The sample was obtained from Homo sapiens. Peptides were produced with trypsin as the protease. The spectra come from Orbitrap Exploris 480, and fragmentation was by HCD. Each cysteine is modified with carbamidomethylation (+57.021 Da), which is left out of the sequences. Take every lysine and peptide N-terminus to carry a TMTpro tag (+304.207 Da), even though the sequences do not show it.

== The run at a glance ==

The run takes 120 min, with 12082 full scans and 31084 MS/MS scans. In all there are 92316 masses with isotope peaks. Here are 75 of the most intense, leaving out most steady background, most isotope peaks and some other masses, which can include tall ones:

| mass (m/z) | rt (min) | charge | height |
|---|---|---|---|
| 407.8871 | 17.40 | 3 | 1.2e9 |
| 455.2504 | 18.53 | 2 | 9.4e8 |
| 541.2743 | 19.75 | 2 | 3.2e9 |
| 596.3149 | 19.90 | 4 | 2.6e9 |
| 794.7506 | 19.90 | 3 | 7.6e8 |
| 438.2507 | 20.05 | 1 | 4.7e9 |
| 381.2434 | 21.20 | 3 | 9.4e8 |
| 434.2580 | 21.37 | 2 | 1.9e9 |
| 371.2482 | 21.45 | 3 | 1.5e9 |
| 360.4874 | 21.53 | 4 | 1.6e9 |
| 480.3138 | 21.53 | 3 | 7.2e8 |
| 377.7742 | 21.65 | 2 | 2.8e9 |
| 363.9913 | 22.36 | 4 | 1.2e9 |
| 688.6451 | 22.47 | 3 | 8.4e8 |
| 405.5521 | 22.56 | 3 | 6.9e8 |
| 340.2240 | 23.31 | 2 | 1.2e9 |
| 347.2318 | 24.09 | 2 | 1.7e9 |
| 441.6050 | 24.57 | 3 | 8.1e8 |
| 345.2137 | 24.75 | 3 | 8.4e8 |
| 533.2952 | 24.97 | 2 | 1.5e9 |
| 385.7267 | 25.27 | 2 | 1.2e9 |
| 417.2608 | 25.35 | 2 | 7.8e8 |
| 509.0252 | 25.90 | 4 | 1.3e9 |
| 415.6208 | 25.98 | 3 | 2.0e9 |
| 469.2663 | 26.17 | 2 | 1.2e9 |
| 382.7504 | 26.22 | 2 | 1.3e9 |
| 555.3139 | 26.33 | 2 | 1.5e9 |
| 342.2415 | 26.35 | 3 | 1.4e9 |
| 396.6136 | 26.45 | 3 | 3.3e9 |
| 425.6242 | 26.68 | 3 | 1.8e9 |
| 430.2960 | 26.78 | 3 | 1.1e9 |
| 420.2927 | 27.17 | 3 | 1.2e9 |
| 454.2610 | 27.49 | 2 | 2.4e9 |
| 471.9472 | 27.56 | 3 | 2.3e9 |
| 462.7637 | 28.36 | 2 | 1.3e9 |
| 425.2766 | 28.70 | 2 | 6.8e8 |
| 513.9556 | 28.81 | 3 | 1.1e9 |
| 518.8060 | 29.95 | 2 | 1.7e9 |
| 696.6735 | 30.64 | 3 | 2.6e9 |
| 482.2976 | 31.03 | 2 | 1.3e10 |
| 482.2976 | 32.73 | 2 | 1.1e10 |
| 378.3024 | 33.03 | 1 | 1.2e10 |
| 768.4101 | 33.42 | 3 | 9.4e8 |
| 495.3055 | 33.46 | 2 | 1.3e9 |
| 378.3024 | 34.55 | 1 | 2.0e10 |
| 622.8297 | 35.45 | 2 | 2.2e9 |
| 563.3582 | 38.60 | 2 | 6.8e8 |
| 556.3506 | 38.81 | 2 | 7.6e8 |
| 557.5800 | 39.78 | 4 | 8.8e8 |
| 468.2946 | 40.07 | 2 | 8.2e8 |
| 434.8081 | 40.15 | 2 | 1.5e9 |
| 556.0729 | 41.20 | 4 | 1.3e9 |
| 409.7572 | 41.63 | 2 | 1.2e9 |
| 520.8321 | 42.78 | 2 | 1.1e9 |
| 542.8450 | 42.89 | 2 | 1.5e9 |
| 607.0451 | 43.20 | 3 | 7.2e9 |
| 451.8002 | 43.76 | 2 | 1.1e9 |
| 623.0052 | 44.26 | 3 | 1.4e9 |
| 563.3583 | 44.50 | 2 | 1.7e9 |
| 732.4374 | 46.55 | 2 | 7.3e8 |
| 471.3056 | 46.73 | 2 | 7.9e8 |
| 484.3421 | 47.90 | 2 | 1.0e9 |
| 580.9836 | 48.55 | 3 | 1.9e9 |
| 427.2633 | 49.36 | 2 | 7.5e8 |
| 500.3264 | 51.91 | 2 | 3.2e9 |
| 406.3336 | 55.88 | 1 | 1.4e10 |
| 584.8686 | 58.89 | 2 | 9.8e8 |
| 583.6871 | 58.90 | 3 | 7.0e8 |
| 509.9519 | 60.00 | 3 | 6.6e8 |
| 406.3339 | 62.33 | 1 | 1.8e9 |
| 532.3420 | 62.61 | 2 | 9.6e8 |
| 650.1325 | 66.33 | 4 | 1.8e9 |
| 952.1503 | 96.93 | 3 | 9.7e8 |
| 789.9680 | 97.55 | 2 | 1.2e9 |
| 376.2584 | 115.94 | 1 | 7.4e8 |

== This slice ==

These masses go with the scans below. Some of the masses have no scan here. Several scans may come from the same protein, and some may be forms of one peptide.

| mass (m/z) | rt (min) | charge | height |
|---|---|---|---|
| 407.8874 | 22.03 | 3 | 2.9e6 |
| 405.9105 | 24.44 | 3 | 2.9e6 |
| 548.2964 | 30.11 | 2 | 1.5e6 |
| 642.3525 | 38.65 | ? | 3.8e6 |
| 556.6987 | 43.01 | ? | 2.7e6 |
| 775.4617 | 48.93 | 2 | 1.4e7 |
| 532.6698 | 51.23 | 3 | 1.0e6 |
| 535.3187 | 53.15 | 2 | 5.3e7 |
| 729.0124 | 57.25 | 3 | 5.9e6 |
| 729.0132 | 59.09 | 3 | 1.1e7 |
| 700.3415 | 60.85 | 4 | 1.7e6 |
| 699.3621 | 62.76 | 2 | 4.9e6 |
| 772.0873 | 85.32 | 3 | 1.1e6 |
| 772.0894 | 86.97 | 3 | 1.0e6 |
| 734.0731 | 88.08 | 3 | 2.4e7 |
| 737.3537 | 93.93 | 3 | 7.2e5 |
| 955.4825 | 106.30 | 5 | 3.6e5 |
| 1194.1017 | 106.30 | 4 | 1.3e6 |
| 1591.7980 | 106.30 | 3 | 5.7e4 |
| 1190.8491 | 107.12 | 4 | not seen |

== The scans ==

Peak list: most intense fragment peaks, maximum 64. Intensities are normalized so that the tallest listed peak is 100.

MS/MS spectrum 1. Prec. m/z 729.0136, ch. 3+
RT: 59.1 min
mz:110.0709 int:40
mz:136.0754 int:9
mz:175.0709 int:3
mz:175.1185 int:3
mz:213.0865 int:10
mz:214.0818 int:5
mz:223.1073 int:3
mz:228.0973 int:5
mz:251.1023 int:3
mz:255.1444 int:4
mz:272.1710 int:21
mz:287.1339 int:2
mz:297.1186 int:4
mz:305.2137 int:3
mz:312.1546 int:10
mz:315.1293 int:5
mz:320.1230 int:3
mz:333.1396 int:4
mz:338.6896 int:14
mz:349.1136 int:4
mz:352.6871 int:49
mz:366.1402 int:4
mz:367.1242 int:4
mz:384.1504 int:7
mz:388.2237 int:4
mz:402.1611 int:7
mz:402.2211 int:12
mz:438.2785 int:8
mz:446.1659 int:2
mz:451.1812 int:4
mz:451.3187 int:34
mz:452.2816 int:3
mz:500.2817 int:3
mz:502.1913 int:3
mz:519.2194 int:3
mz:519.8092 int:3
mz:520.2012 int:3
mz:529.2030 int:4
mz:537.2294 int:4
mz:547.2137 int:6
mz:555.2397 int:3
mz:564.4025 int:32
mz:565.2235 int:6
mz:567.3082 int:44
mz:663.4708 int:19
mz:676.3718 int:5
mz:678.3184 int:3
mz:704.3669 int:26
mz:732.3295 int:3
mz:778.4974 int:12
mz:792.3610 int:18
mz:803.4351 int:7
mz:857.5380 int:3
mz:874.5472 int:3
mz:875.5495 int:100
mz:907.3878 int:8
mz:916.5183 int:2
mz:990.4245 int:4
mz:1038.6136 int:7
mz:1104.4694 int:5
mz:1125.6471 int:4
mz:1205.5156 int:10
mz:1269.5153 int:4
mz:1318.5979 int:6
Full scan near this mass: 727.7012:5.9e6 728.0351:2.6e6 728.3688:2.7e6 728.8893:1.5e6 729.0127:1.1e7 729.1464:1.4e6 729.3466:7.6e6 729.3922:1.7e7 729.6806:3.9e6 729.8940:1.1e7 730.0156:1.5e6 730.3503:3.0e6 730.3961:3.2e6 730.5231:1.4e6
Ion assignments: 175.1185: y(1) +R, 272.1710: y(2) +P, 678.3184: y(5) +NYE, 792.3610: y(6) +N, 907.3878: y(7) +N[Deamidated], 1269.5153: y(10) +TNM[Oxidation], 452.2816: b(1) +F, 567.3082: b(2) +D, 704.3669: b(3) +H, 352.6871: b(3)++, 803.4351: b(4) +V, 402.2211: b(4)++, 916.5183: b(5) +I, 255.1444: y(2)-NH3, 990.4245: y(8)-CH4SO, 1104.4694: y(9)-CH4SO, 1205.5156: y(10)-CH4SO, 1318.5979: y(11)-CH4SO, 732.3295: y(12)-H2O++, 500.2817: b(6)-H2O++, 676.3718: a(3), 110.0709: H immonium, 136.0754: Y immonium, 305.2137: tag ion
Best candidate: FDHVITNM[Oxidation]N[Deamidated]NNYEPR
Conf.: fairly confident, 95%

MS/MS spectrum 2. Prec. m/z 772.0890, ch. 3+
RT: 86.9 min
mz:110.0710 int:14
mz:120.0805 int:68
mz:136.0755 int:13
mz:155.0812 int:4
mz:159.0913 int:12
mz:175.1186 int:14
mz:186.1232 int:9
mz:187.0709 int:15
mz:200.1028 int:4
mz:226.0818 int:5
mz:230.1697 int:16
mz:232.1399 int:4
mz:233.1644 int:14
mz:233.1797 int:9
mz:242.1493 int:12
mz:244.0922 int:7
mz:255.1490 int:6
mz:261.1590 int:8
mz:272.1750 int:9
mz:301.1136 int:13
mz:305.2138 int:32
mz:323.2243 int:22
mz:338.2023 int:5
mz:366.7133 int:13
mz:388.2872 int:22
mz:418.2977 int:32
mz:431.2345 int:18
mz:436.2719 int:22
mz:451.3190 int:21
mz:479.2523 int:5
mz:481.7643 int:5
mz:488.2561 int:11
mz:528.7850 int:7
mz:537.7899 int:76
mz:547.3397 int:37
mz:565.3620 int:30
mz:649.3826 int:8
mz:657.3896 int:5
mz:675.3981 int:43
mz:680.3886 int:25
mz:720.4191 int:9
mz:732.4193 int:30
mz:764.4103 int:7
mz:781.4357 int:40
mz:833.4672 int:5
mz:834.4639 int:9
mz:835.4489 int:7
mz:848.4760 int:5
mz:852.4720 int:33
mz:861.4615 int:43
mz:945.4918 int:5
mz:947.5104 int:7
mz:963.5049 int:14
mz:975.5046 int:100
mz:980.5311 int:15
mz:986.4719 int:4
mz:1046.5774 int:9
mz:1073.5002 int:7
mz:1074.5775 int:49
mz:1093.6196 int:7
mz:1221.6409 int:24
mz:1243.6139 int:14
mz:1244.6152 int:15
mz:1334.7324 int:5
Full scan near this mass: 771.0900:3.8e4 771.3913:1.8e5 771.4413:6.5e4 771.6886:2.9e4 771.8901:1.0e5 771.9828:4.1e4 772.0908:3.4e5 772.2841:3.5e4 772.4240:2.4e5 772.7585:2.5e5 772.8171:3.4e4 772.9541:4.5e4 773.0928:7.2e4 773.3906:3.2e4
Ion assignments: 565.3620: y(2) +KN, 680.3886: y(3) +D, 781.4357: y(4) +T, 852.4720: y(5) +A, 980.5311: y(6) +Q, 1093.6196: y(7) +L, 418.2977: b(1) +L, 547.3397: b(2) +E, 675.3981: b(3) +Q, 732.4193: b(4) +G, 861.4615: b(5) +E, 975.5046: b(6) +N, 1074.5775: b(7) +V, 1221.6409: b(8) +F, 1334.7324: b(9) +L, 764.4103: y(4)-NH3, 834.4639: y(5)-H2O, 835.4489: y(5)-NH3, 963.5049: y(6)-NH3, 481.7643: y(6)-H2O++, 657.3896: b(3)-H2O, 833.4672: a(5), 947.5104: a(6), 1046.5774: a(7), 187.0709: int(GE), 200.1028: int(QA), 226.0818: int(EN-H2O), 233.1644: int(FL-CO), 242.1493: int(LQ), 244.0922: int(EN), 261.1590: int(FL), 301.1136: int(GEN), 649.3826: int(TDK), 720.4191: int(ATDK), 120.0805: F immonium, 305.2138: tag ion
Best candidate: LEQGENVFLQATDKN
Conf.: confident, 99%

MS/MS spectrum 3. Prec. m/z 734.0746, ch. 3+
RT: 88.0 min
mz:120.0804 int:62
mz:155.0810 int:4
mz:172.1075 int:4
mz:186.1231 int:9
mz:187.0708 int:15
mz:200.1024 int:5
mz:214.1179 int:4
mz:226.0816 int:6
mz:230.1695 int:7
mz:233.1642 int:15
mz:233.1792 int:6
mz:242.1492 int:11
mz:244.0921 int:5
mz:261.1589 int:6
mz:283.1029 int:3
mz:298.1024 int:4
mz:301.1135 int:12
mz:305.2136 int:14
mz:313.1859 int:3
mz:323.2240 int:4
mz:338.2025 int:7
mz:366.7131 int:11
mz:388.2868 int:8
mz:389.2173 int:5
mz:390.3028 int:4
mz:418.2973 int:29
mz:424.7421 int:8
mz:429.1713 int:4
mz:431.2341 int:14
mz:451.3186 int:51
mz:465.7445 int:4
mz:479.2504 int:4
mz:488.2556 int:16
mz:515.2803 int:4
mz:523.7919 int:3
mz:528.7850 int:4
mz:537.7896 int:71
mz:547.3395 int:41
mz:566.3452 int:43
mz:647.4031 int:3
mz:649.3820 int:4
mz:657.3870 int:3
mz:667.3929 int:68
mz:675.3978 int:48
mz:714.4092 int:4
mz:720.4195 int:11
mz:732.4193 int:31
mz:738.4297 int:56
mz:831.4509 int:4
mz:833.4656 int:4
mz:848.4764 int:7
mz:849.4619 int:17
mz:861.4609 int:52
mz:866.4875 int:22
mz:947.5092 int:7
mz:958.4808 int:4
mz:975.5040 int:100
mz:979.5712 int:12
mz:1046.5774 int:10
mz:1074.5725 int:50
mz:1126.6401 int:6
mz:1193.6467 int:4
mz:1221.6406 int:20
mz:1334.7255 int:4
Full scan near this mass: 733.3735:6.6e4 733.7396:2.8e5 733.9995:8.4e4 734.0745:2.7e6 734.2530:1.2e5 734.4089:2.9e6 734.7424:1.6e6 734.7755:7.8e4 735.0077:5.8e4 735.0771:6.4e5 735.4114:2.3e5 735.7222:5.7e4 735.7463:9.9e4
Relative to scan 2, this peptide measures about 114.04 Da lighter. Recurring here: that scan's b(2), b(3), b(4), b(5), b(6), b(7), b(8) and b(9). Moved by the same mass: scan 2's y(2) to 451.3186 (y(1) here), y(3) to 566.3452 (y(2) here), y(4) to 667.3929 (y(3) here), y(5) to 738.4297 (y(4) here), y(6) to 866.4875 (y(5) here).
Ion assignments: 451.3186: y(1) +K, 566.3452: y(2) +D, 667.3929: y(3) +T, 738.4297: y(4) +A, 866.4875: y(5) +Q, 979.5712: y(6) +L, 1126.6401: y(7) +F, 418.2973: b(1) +L, 547.3395: b(2) +E, 675.3978: b(3) +Q, 732.4193: b(4) +G, 861.4609: b(5) +E, 975.5040: b(6) +N, 1074.5725: b(7) +V, 1221.6406: b(8) +F, 1334.7255: b(9) +L, 649.3820: y(3)-H2O, 720.4195: y(4)-H2O, 848.4764: y(5)-H2O, 849.4619: y(5)-NH3, 424.7421: y(5)-H2O++, 657.3870: b(3)-H2O, 714.4092: b(4)-H2O, 958.4808: b(6)-NH3, 390.3028: a(1), 647.4031: a(3), 833.4656: a(5), 947.5092: a(6), 1046.5774: a(7), 1193.6467: a(8), 172.1075: int(QA-CO), 186.1231: int(NV-CO), 187.0708: int(GE), 200.1024: int(QA), 214.1179: int(NV), 226.0816: int(EN-H2O), 233.1642: int(FL-CO), 242.1492: int(LQ), 244.0921: int(EN), 261.1589: int(FL), 283.1029: int(GEN-H2O), 301.1135: int(GEN), 313.1859: int(LQA), 389.2173: int(FLQ), 429.1713: int(QGEN), 120.0804: F immonium, 305.2136: tag ion
Best candidate: LEQGENVFLQATDK
Conf.: confident, 99%

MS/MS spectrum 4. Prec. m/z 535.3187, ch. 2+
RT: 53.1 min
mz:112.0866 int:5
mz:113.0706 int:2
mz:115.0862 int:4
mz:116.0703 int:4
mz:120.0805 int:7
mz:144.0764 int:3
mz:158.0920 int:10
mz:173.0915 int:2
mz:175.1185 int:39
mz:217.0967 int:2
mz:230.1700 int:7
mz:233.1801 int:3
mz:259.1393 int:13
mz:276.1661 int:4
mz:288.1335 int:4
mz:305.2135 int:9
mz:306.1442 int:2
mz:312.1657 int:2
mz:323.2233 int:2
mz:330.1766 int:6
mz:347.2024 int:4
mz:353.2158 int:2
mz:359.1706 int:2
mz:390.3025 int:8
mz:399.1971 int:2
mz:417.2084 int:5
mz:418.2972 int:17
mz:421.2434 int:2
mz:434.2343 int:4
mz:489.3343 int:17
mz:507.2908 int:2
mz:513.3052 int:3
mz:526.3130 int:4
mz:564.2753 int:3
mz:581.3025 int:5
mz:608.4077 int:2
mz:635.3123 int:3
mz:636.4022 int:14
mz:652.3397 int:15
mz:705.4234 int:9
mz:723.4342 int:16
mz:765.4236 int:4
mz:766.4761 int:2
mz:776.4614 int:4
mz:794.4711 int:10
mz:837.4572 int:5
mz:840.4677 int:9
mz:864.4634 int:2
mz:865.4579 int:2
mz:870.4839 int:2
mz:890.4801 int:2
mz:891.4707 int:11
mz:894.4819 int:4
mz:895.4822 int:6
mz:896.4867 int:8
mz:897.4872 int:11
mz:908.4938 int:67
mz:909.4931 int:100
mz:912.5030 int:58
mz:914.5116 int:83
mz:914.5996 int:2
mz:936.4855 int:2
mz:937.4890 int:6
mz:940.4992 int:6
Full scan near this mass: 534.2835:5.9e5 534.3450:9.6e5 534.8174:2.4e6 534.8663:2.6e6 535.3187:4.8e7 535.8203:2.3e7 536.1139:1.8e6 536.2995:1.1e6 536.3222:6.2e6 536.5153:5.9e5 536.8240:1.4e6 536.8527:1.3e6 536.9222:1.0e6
Ion assignments: 175.1185: y(1) +R, 276.1661: y(2) +T, 347.2024: y(3) +A, 434.2343: y(4) +S, 581.3025: y(5) +F, 652.3397: y(6) +A, 418.2972: b(1) +I, 489.3343: b(2) +A, 636.4022: b(3) +F, 723.4342: b(4) +S, 794.4711: b(5) +A, 158.0920: y(1)-NH3, 259.1393: y(2)-NH3, 330.1766: y(3)-NH3, 417.2084: y(4)-NH3, 564.2753: y(5)-NH3, 635.3123: y(6)-NH3, 705.4234: b(4)-H2O, 776.4614: b(5)-H2O, 390.3025: a(1), 608.4077: a(3), 766.4761: a(5), 526.3130: precursor-H2O++, 288.1335: int(AFS-H2O), 306.1442: int(AFS), 112.0866: R-NH3 immonium, 120.0805: F immonium, 305.2135: tag ion
Best candidate: IAFSATR
Conf.: confident, 99%

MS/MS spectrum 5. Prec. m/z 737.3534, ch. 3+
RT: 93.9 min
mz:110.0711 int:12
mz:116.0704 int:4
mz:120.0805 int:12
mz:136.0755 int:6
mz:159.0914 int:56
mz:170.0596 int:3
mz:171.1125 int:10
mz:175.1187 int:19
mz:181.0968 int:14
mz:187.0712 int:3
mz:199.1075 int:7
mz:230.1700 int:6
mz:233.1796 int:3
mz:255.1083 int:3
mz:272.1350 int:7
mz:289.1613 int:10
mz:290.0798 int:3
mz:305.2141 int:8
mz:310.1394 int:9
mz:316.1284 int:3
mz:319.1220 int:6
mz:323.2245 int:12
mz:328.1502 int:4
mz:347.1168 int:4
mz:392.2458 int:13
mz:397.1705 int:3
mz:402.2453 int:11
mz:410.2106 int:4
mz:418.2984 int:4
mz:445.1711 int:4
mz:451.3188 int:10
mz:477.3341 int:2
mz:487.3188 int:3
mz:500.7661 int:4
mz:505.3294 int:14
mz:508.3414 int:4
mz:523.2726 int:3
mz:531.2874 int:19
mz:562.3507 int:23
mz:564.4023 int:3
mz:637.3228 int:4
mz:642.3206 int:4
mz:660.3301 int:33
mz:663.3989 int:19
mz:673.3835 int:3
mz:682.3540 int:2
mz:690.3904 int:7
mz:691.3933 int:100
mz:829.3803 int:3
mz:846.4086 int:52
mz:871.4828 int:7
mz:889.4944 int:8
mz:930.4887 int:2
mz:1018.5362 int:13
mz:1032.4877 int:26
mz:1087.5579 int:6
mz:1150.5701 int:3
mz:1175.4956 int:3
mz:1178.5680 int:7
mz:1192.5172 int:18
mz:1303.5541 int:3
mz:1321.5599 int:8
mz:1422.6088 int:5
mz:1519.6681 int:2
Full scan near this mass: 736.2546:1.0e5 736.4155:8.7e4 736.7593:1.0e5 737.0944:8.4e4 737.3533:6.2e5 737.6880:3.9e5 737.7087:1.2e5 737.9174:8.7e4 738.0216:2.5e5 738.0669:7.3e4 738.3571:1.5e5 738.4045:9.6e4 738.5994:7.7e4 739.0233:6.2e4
Ion assignments: 175.1187: y(1) +R, 289.1613: y(2) +N, 402.2453: y(3) +I, 531.2874: y(4) +E, 660.3301: y(5) +E, 846.4086: y(6) +W, 1032.4877: y(7) +W, 1192.5172: y(8) +C, 1321.5599: y(9) +E, 1422.6088: y(10) +T, 1519.6681: y(11) +P, 392.2458: b(1) +S, 505.3294: b(2) +L, 562.3507: b(3) +G, 691.3933: b(4) +E, 889.4944: b(6) +PT, 1018.5362: b(7) +E, 1178.5680: b(8) +C, 272.1350: y(2)-NH3, 642.3206: y(5)-H2O, 829.3803: y(6)-NH3, 1175.4956: y(8)-NH3, 1303.5541: y(9)-H2O, 487.3188: b(2)-H2O, 673.3835: b(4)-H2O, 871.4828: b(6)-H2O, 477.3341: a(2), 663.3989: a(4), 1150.5701: a(8), 171.1125: int(LG), 181.0968: int(PT-H2O), 187.0712: int(GE), 199.1075: int(PT), 290.0798: int(EC), 310.1394: int(EPT-H2O), 316.1284: int(WE), 319.1220: int(CW-CO), 328.1502: int(EPT), 347.1168: int(CW), 445.1711: int(WEE), 159.0914: W immonium, 305.2141: tag ion
Best candidate: SLGEPTECWWEEINR
Conf.: confident, 99%

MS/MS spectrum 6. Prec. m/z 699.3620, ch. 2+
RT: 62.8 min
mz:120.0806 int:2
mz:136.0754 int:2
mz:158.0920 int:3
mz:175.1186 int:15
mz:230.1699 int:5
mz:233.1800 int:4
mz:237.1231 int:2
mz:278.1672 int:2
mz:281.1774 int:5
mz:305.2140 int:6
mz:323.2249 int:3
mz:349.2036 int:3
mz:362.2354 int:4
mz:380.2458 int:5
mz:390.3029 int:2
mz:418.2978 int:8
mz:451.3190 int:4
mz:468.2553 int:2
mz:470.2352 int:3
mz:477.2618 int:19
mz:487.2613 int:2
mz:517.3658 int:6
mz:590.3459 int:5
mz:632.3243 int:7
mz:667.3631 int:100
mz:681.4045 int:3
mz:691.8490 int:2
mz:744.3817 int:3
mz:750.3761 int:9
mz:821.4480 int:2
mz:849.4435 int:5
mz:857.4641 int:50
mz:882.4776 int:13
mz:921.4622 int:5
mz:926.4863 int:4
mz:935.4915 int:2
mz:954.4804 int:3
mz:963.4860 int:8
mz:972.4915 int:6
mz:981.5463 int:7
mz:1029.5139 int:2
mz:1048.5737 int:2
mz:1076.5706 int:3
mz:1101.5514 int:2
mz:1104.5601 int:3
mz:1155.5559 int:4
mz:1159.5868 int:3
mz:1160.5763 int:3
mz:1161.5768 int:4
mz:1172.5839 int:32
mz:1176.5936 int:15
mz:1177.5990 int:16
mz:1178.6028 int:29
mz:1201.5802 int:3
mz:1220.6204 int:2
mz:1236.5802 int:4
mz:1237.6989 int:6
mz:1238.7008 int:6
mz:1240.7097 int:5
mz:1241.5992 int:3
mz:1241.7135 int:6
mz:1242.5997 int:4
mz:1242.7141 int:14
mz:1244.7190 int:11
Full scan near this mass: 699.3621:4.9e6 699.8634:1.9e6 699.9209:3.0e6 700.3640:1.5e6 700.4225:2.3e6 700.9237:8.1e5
Ion assignments: 175.1186: y(1) +R, 921.4622: y(7), 362.2354: b(1) +G, 477.2618: b(2) +N[Deamidated], 590.3459: b(3) +L, 750.3761: b(4) +C, 849.4435: b(5) +V, 963.4860: b(6) +N, 1076.5706: b(7) +L, 158.0920: y(1)-NH3, 744.3817: y(6)-CH4SO, 857.4641: y(7)-CH4SO, 972.4915: y(8)-CH4SO, 821.4480: a(5), 935.4915: a(6), 1048.5737: a(7), 667.3631: precursor-CH4SO++, 305.2140: tag ion
Best candidate: GN[Deamidated]LCVNLM[Oxidation]R
Conf.: fairly confident, 90%

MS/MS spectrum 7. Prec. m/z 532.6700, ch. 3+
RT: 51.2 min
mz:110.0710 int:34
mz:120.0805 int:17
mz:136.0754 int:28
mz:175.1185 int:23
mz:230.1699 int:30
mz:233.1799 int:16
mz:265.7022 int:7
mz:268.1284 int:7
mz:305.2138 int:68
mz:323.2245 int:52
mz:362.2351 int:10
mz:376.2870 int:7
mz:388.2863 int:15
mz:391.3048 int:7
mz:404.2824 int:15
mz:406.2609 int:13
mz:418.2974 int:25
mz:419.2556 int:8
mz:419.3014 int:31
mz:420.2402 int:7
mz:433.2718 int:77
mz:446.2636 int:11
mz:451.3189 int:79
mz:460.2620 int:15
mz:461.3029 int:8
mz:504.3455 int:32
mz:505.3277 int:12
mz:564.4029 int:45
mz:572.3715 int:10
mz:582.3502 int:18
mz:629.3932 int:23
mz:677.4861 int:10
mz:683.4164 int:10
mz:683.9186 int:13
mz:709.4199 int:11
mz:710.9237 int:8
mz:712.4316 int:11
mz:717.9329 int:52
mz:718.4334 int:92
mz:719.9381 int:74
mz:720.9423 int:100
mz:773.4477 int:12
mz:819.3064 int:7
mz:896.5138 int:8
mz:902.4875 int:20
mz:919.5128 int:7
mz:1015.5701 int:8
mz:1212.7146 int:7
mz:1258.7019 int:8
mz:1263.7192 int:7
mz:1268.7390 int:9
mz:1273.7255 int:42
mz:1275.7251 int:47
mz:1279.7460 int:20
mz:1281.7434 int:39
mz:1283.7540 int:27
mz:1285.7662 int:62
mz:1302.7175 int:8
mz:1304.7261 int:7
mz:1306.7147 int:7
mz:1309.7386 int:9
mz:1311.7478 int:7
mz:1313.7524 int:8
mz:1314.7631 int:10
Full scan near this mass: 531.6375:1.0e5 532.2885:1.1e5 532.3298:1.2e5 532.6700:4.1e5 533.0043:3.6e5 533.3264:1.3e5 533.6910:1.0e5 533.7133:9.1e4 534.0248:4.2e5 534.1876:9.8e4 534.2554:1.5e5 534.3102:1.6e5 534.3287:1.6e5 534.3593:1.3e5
Ion assignments: 451.3189: y(1) +K, 564.4029: y(2) +L, 677.4861: y(3) +I, 406.2609: b(1) +T, 505.3277: b(2) +V, 919.5128: b(5) +REE, 460.2620: b(5)++, 773.4477: b(4)-NH3, 902.4875: b(5)-NH3, 1015.5701: b(6)-NH3, 305.2138: tag ion
Best candidate: TVREEILK
Conf.: fairly confident, 90%

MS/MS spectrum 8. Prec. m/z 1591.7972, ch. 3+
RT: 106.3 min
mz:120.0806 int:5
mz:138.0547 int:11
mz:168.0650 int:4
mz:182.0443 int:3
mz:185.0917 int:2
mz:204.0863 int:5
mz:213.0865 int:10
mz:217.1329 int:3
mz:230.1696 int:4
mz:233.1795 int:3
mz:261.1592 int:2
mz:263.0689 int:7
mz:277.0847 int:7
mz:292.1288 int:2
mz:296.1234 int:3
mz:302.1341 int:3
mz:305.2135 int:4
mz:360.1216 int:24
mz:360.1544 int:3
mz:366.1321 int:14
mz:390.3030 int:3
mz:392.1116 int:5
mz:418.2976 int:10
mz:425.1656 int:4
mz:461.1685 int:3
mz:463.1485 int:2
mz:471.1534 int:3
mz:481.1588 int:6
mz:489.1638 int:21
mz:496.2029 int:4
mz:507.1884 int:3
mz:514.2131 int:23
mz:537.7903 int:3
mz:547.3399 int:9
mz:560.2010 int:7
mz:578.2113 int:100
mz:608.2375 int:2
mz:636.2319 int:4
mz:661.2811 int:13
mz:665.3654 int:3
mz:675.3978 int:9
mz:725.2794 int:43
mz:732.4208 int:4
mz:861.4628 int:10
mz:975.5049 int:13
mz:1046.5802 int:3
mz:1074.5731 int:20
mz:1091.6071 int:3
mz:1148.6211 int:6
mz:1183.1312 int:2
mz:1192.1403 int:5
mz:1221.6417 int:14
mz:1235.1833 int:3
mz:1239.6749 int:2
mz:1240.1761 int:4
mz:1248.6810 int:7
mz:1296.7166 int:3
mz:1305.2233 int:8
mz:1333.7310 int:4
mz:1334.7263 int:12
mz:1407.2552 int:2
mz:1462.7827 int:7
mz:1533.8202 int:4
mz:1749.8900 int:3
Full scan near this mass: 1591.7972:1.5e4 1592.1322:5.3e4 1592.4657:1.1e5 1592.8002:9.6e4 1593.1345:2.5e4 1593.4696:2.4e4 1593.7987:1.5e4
Compared with scan 2, this peptide measures about 2459.12 Da heavier. Recurring here: that scan's b(2), b(3), b(4), b(5), b(6), b(7), b(8) and b(9).
Ion assignments: 366.1321: y(3) +M[Oxidation]EA, 481.1588: y(4) +D, 578.2113: y(5) +P, 725.2794: y(6) +F, 418.2976: b(1) +L, 547.3399: b(2) +E, 675.3978: b(3) +Q, 732.4208: b(4) +G, 861.4628: b(5) +E, 975.5049: b(6) +N, 1074.5731: b(7) +V, 1221.6417: b(8) +F, 1334.7263: b(9) +L, 1462.7827: b(10) +Q, 1533.8202: b(11) +A, 1749.8900: b(13) +TD, 1091.6071: b(14)++ +K, 1148.6211: b(15)++ +N, 1192.1403: b(16)++ +S, 1248.6810: b(17)++ +L, 1305.2233: b(18)++ +L, 1333.7310: b(19)++ +G, 1407.2552: b(20)++ +M[Oxidation], 302.1341: y(3)-CH4SO, 463.1485: y(4)-H2O, 514.2131: y(5)-CH4SO, 560.2010: y(5)-H2O, 661.2811: y(6)-CH4SO, 1183.1312: b(16)-H2O++, 1239.6749: b(17)-H2O++, 1240.1761: b(17)-NH3++, 1296.7166: b(18)-NH3++, 390.3030: a(1), 1046.5802: a(7), 185.0917: int(PD-CO), 213.0865: int(PD), 261.1592: int(FL), 263.0689: int(DM[Oxidation]), 277.0847: int(M[Oxidation]E), 292.1288: int(FSG), 360.1216: int(PDM[Oxidation]), 360.1544: int(FPD), 392.1116: int(DM[Oxidation]E), 489.1638: int(PDM[Oxidation]E), 507.1884: int(FPDM[Oxidation]), 120.0806: F immonium, 305.2135: tag ion
Best candidate: LEQGENVFLQATDKNSLLGM[Oxidation]EGANSIFSGFLLFPDM[Oxidation]EA
Conf.: confident, 99%

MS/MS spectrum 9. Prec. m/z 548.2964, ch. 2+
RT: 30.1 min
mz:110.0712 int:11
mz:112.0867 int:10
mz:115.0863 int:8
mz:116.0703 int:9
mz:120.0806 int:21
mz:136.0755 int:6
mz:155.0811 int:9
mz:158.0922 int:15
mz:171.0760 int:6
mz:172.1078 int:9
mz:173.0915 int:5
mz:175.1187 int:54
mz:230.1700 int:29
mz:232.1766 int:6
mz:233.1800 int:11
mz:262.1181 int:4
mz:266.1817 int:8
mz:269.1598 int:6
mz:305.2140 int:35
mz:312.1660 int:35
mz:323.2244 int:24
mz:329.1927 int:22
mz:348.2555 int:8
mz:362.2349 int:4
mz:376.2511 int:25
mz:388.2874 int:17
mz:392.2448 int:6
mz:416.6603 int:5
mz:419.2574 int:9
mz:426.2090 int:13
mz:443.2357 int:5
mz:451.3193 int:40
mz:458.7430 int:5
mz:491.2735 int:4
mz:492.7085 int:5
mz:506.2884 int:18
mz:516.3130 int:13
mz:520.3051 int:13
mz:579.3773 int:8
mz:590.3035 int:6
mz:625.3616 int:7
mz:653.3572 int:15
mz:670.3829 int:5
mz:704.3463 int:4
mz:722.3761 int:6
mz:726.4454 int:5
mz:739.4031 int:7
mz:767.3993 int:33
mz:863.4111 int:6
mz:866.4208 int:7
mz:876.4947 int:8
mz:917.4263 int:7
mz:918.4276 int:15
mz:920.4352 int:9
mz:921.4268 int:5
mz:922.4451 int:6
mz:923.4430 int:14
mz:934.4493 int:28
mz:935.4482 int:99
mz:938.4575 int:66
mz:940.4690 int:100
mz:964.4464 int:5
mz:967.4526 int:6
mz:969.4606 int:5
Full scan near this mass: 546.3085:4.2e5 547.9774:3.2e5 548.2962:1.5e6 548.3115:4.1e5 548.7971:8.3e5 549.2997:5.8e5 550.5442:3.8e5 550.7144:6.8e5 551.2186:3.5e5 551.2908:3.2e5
Ion assignments: 175.1187: y(1) +R, 329.1927: y(3) +PG, 443.2357: y(4) +N, 590.3035: y(5) +F, 704.3463: y(6) +N, 392.2448: b(1) +S, 506.2884: b(2) +N, 653.3572: b(3) +F, 767.3993: b(4) +N, 158.0922: y(1)-NH3, 312.1660: y(3)-NH3, 426.2090: y(4)-NH3, 625.3616: a(3), 739.4031: a(4), 112.0867: R-NH3 immonium, 120.0806: F immonium, 305.2140: tag ion
Best candidate: SNFNPGR
Conf.: leaning, 80%
Close rivals: another sequence or form [doubtful, 20%]

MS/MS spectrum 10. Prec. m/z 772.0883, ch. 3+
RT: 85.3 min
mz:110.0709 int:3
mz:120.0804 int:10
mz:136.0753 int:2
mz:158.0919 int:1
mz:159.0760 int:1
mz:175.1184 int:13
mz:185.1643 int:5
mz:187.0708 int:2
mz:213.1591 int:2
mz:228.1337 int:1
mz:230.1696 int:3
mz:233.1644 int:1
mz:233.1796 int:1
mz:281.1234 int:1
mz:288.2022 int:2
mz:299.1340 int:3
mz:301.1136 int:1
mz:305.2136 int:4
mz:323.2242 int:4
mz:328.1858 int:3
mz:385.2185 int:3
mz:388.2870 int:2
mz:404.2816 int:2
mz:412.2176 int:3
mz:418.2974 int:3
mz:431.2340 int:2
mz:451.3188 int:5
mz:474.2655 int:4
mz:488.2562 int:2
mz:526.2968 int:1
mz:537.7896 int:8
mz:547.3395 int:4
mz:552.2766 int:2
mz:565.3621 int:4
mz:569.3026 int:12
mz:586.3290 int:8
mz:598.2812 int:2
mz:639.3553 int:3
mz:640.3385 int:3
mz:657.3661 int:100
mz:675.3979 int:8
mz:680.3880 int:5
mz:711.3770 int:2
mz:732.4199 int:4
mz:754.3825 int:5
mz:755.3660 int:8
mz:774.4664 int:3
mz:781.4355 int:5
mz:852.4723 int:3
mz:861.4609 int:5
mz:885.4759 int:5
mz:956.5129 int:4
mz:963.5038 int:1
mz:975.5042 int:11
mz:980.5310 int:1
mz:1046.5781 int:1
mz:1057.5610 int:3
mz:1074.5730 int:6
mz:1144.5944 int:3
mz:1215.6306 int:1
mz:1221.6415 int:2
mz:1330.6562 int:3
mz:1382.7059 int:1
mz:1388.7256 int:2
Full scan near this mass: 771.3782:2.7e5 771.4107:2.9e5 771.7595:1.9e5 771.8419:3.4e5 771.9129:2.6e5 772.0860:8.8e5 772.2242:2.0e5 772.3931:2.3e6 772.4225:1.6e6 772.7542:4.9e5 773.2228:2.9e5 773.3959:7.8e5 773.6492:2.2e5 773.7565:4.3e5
The same precursor as scan 2, but 2 min earlier. Shared peaks include scan 2's b(6), b(7), b(8), y(2), y(3), y(4), y(5) and y(6).
Ion assignments: 565.3621: y(2) +KN, 680.3880: y(3) +D, 781.4355: y(4) +T, 852.4723: y(5) +A, 980.5310: y(6) +Q, 418.2974: b(1) +L, 547.3395: b(2) +E, 675.3979: b(3) +Q, 732.4199: b(4) +G, 861.4609: b(5) +E, 975.5042: b(6) +N, 1074.5730: b(7) +V, 1221.6415: b(8) +F, 963.5038: y(6)-NH3, 1046.5781: a(7), 301.1136: int(GEN), 120.0804: F immonium, 305.2136: tag ion
Best candidate: LEQGENVFLQATDKN
Conf.: confident, 99%

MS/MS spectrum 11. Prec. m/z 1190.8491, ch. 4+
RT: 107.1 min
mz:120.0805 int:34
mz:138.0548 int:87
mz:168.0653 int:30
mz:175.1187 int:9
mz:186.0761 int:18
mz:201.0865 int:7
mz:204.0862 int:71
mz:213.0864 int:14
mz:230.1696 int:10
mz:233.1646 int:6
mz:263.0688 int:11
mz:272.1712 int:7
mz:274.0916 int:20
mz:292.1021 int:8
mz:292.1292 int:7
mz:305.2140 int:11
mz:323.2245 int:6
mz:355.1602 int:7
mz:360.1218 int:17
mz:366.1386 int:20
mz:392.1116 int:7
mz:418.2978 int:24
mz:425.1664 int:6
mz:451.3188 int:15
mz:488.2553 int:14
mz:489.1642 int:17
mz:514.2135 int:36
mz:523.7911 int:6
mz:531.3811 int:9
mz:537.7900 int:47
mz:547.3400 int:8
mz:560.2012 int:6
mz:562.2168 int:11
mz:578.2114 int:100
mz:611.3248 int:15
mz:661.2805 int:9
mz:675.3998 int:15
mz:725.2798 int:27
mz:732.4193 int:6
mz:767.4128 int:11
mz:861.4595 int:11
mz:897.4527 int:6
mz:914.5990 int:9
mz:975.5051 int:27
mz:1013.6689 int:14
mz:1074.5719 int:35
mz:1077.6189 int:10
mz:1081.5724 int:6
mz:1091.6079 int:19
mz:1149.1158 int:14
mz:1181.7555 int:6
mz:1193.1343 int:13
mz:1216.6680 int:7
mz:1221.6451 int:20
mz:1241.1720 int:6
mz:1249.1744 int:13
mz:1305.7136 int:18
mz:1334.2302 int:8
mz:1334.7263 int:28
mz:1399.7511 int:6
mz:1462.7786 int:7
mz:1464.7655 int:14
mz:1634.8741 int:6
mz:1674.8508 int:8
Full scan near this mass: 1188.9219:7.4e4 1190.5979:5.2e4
Ion assignments: 578.2114: y(5), 725.2798: y(6) +F, 418.2978: b(1) +L, 547.3400: b(2) +E, 675.3998: b(3) +Q, 732.4193: b(4) +G, 861.4595: b(5) +E, 975.5051: b(6) +N, 1074.5719: b(7) +V, 1221.6451: b(8) +F, 1334.7263: b(9) +L, 1462.7786: b(10) +Q, 1634.8741: b(12) +AT, 1091.6079: b(14)++ +DK, 1149.1158: b(15)++ +N[Deamidated], 1249.1744: b(17)++ +SL, 1305.7136: b(18)++ +L, 1334.2302: b(19)++ +G, 1399.7511: b(20)++ +M, 201.0865: y(2)-H2O, 514.2135: y(5)-CH4SO, 560.2012: y(5)-H2O, 661.2805: y(6)-CH4SO, 213.0864: int(PD), 263.0688: int(DM[Oxidation]), 292.1292: int(FSG), 360.1218: int(PDM[Oxidation]), 392.1116: int(DM[Oxidation]E), 489.1642: int(PDM[Oxidation]E), 120.0805: F immonium, 305.2140: tag ion
Best candidate: LEQGENVFLQATDKN[Deamidated]SLLGMEGANSIFSGFLLFPDM[Oxidation]EA isolated at M+2
Conf.: fairly confident, 90%

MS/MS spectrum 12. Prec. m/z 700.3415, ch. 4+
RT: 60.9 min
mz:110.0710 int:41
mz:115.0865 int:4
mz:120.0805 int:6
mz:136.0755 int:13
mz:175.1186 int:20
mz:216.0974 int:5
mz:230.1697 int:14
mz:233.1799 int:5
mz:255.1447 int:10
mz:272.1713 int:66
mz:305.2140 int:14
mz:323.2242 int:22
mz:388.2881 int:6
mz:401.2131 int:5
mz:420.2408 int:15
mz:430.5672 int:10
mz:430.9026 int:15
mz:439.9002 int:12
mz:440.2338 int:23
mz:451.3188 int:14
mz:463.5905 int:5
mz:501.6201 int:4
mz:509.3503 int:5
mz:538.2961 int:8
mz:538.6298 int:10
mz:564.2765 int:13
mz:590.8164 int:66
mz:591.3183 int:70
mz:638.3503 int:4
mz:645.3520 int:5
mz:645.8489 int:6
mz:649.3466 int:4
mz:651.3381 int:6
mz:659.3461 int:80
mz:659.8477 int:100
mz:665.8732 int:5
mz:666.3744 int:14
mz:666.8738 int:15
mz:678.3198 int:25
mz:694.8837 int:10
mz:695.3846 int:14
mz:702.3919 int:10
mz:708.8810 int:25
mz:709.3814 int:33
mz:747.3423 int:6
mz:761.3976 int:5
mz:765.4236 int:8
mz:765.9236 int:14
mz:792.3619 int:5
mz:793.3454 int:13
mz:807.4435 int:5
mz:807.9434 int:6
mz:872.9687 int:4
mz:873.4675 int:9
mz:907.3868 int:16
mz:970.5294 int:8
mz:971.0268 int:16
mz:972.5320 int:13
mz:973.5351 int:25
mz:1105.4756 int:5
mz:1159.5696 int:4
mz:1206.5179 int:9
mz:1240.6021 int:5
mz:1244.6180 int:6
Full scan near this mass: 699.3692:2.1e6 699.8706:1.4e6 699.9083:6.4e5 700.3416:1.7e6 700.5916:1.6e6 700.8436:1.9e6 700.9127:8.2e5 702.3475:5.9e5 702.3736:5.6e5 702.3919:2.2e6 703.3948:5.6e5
Relative to scan 1, the neutral mass is about 613.32 Da heavier. Recurring here: scan 1's y(1), y(2), y(5) and y(7). Moved by the same mass, divided by the ion's charge: scan 1's b(3)++ to 659.3461 (b(8)++ here), b(4)++ to 708.8810 (b(9)++ here).
Ion assignments: 175.1186: y(1) +R, 272.1713: y(2) +P, 401.2131: y(3) +E, 564.2765: y(4) +Y, 678.3198: y(5) +N, 793.3454: y(6) +N[Deamidated], 907.3868: y(7) +N, 420.2408: b(1) +D, 649.3466: b(3) +QT, 590.8164: b(7)++, 659.3461: b(8)++ +H, 439.9002: b(8)+++, 708.8810: b(9)++ +V, 765.4236: b(10)++ +I, 872.9687: b(12)++ +TN, 255.1447: y(2)-NH3, 216.0974: int(TN), 110.0710: H immonium, 120.0805: F immonium, 136.0755: Y immonium, 305.2140: tag ion, 591.3183: b(7)++ isotope, 659.8477: b(8)++ isotope, 709.3814: b(9)++ isotope, 765.9236: b(10)++ isotope
Best candidate: DQTIRFDHVITNM[Oxidation]NN[Deamidated]NYEPR
Conf.: leaning, 65%
Close rivals: DQTIRFDHVITNM[Oxidation]N[Deamidated]NNYEPR [doubtful, 30%]
The doubt is over which residue is modified.

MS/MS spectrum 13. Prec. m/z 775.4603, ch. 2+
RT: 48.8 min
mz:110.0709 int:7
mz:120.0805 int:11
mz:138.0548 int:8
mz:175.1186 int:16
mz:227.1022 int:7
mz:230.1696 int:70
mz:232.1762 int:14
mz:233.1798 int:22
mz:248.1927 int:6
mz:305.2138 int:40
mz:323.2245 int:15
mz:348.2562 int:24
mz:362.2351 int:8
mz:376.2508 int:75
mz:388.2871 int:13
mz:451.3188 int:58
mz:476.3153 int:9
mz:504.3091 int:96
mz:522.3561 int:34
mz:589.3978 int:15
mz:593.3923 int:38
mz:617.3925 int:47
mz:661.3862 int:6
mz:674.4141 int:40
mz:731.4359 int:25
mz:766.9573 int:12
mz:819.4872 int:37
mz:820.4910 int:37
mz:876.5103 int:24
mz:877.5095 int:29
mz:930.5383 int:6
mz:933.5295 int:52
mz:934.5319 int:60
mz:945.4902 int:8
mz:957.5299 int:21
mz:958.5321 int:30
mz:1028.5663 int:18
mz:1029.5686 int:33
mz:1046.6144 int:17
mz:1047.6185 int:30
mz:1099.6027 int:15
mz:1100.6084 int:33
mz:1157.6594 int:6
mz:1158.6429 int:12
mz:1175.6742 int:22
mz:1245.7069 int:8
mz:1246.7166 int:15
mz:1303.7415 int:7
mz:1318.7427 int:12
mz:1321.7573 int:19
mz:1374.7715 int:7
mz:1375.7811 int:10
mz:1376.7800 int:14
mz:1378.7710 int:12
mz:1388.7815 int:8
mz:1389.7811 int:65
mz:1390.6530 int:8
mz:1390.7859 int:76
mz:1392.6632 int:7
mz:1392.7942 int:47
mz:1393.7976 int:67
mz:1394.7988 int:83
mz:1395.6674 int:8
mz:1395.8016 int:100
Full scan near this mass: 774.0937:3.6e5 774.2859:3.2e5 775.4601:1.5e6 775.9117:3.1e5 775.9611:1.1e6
Ion assignments: 451.3188: y(1) +K, 522.3561: y(2) +A, 593.3923: y(3) +A, 819.4872: y(5) +PE, 876.5103: y(6) +G, 933.5295: y(7) +G, 1046.6144: y(8) +L, 376.2508: b(1) +A, 504.3091: b(2) +Q, 617.3925: b(3) +L, 674.4141: b(4) +G, 731.4359: b(5) +G, 957.5299: b(7) +PE, 1028.5663: b(8) +A, 1099.6027: b(9) +A, 348.2562: a(1), 476.3153: a(2), 589.3978: a(3), 305.2138: tag ion, 820.4910: y(5) isotope, 934.5319: y(7) isotope
Best candidate: AQLGGPEAAK
Conf.: confident, 99%

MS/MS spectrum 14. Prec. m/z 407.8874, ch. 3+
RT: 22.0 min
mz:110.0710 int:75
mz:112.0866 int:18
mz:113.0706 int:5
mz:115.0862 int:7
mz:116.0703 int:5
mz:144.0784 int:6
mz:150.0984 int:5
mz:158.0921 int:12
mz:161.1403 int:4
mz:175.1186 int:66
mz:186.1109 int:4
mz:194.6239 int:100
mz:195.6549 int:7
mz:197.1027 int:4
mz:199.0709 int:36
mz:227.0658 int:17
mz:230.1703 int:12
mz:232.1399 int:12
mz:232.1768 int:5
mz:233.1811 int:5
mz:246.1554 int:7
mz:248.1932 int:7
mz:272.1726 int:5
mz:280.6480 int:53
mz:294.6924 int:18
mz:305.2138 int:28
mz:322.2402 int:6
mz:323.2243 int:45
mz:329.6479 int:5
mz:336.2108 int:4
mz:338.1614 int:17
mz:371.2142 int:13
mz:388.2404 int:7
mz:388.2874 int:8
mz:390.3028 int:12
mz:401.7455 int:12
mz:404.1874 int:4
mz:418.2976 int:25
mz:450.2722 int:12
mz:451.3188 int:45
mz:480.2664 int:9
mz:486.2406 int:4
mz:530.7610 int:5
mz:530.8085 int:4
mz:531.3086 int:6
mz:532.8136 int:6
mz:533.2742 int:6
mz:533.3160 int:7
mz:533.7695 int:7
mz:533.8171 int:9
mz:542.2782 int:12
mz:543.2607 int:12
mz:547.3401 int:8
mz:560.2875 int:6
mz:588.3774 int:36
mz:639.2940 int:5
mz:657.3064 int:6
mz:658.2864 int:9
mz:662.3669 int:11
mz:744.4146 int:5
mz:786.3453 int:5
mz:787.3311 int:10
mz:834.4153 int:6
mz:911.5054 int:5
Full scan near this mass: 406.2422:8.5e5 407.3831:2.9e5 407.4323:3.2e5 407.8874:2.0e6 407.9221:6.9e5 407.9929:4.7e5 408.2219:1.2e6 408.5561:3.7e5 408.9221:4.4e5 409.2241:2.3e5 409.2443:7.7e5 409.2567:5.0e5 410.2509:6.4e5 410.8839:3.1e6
Ion assignments: 175.1186: y(1) +R, 388.2404: y(3) +GR, 194.6239: y(3)++, 560.2875: y(5) +GN[Deamidated], 280.6480: y(5)++, 338.1614: y(6)++ +D, 418.2976: b(1) +I, 547.3401: b(2) +E, 662.3669: b(3) +D, 834.4153: b(5) +GN[Deamidated], 158.0921: y(1)-NH3, 371.2142: y(3)-NH3, 186.1109: y(3)-NH3++, 486.2406: y(4)-NH3, 543.2607: y(5)-NH3, 657.3064: y(6)-H2O, 658.2864: y(6)-NH3, 329.6479: y(6)-NH3++, 786.3453: y(7)-H2O, 787.3311: y(7)-NH3, 390.3028: a(1), 112.0866: R-NH3 immonium, 305.2138: tag ion
Best candidate: IEDGN[Deamidated]GRR
Conf.: confident, 99%

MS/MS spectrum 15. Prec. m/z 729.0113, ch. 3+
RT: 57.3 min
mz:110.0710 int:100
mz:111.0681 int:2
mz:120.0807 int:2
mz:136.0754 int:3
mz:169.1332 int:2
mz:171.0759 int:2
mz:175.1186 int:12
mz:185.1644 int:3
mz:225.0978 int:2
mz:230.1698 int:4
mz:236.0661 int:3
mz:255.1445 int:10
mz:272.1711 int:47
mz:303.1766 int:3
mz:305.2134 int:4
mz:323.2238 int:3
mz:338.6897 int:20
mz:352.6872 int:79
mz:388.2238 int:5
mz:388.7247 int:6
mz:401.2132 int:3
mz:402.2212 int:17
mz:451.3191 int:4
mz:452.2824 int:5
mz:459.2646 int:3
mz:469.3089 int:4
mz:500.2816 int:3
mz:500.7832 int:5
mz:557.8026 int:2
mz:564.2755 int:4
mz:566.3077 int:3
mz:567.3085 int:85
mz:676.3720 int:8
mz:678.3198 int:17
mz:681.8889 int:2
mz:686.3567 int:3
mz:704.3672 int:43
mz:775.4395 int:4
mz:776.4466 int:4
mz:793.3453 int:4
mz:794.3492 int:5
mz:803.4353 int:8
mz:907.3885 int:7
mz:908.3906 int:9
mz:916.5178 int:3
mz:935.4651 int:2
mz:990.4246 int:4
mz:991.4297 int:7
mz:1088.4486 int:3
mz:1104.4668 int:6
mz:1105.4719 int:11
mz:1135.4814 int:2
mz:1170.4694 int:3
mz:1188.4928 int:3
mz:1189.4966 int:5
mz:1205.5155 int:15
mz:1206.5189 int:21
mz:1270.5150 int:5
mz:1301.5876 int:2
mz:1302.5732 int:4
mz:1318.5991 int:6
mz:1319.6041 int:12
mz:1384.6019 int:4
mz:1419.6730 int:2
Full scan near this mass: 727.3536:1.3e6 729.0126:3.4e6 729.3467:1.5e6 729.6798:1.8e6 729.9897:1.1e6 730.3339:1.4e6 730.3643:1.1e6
Same precursor as scan 1, but 2 min earlier. A modification may sit on another residue here, which would move the fragments between the two sites. Shared peaks include scan 1's b(3)++, b(4), b(4)++, b(5), y(1), y(2), y(5) and y(7).
Ion assignments: 175.1186: y(1) +R, 272.1711: y(2) +P, 401.2132: y(3) +E, 564.2755: y(4) +Y, 678.3198: y(5) +N, 793.3453: y(6) +N[Deamidated], 907.3885: y(7) +N, 452.2824: b(1) +F, 567.3085: b(2) +D, 704.3672: b(3) +H, 352.6872: b(3)++, 803.4353: b(4) +V, 402.2212: b(4)++, 916.5178: b(5) +I, 566.3077: b(7)++ +TN, 255.1445: y(2)-NH3, 990.4246: y(8)-CH4SO, 1104.4668: y(9)-CH4SO, 1205.5155: y(10)-CH4SO, 1318.5991: y(11)-CH4SO, 686.3567: b(3)-H2O, 500.2816: b(6)-H2O++, 676.3720: a(3), 775.4395: a(4), 110.0710: H immonium, 120.0807: F immonium, 136.0754: Y immonium, 305.2134: tag ion, 794.3492: y(6) isotope, 1206.5189: y(10)-CH4SO isotope
Best candidate: FDHVITNM[Oxidation]NN[Deamidated]NYEPR
Conf.: confident, 98%

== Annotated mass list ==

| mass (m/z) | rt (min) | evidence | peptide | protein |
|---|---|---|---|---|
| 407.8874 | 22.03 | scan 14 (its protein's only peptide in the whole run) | IEDGN[Deamidated]GRR | NECAP2 (rests on one peptide) |
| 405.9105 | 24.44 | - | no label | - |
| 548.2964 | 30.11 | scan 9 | SNFNPGR (uncertain) | TCN2, if the peptide is right |
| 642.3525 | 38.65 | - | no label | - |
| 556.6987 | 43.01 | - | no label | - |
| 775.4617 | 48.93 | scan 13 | AQLGGPEAAK | HSPB1 |
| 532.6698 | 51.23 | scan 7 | TVREEILK | TCN2 |
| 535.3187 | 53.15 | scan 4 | IAFSATR | C1QB |
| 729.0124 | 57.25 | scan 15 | FDHVITNM[Oxidation]NN[Deamidated]NYEPR | C1QB |
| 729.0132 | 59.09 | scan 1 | FDHVITNM[Oxidation]N[Deamidated]NNYEPR | C1QB |
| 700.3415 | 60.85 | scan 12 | DQTIRFDHVITNM[Oxidation]NN[Deamidated]NYEPR (site uncertain) | C1QB |
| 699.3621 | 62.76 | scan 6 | GN[Deamidated]LCVNLM[Oxidation]R | C1QB |
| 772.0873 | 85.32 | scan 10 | LEQGENVFLQATDKN | C1QB |
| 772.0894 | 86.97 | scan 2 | LEQGENVFLQATDKN | C1QB |
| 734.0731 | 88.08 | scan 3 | LEQGENVFLQATDK | C1QB |
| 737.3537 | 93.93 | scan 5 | SLGEPTECWWEEINR | DPT |
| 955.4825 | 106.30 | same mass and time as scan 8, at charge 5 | LEQGENVFLQATDKNSLLGM[Oxidation]EGANSIFSGFLLFPDM[Oxidation]EA | C1QB |
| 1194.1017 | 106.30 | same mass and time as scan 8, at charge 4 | LEQGENVFLQATDKNSLLGM[Oxidation]EGANSIFSGFLLFPDM[Oxidation]EA | C1QB |
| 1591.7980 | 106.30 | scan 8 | LEQGENVFLQATDKNSLLGM[Oxidation]EGANSIFSGFLLFPDM[Oxidation]EA | C1QB |
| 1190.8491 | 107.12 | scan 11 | LEQGENVFLQATDKN[Deamidated]SLLGMEGANSIFSGFLLFPDM[Oxidation]EA isolated at M+2 | C1QB |

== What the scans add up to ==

- Scans 1, 2, 3, 4, 6, 8, 10, 11, 12 and 15: 7 peptides of Complement C1q subcomponent subunit B (C1QB, P02746). These scans cover residues 122-128, 137-156, 178-186 and 216-253 of its 253 residues.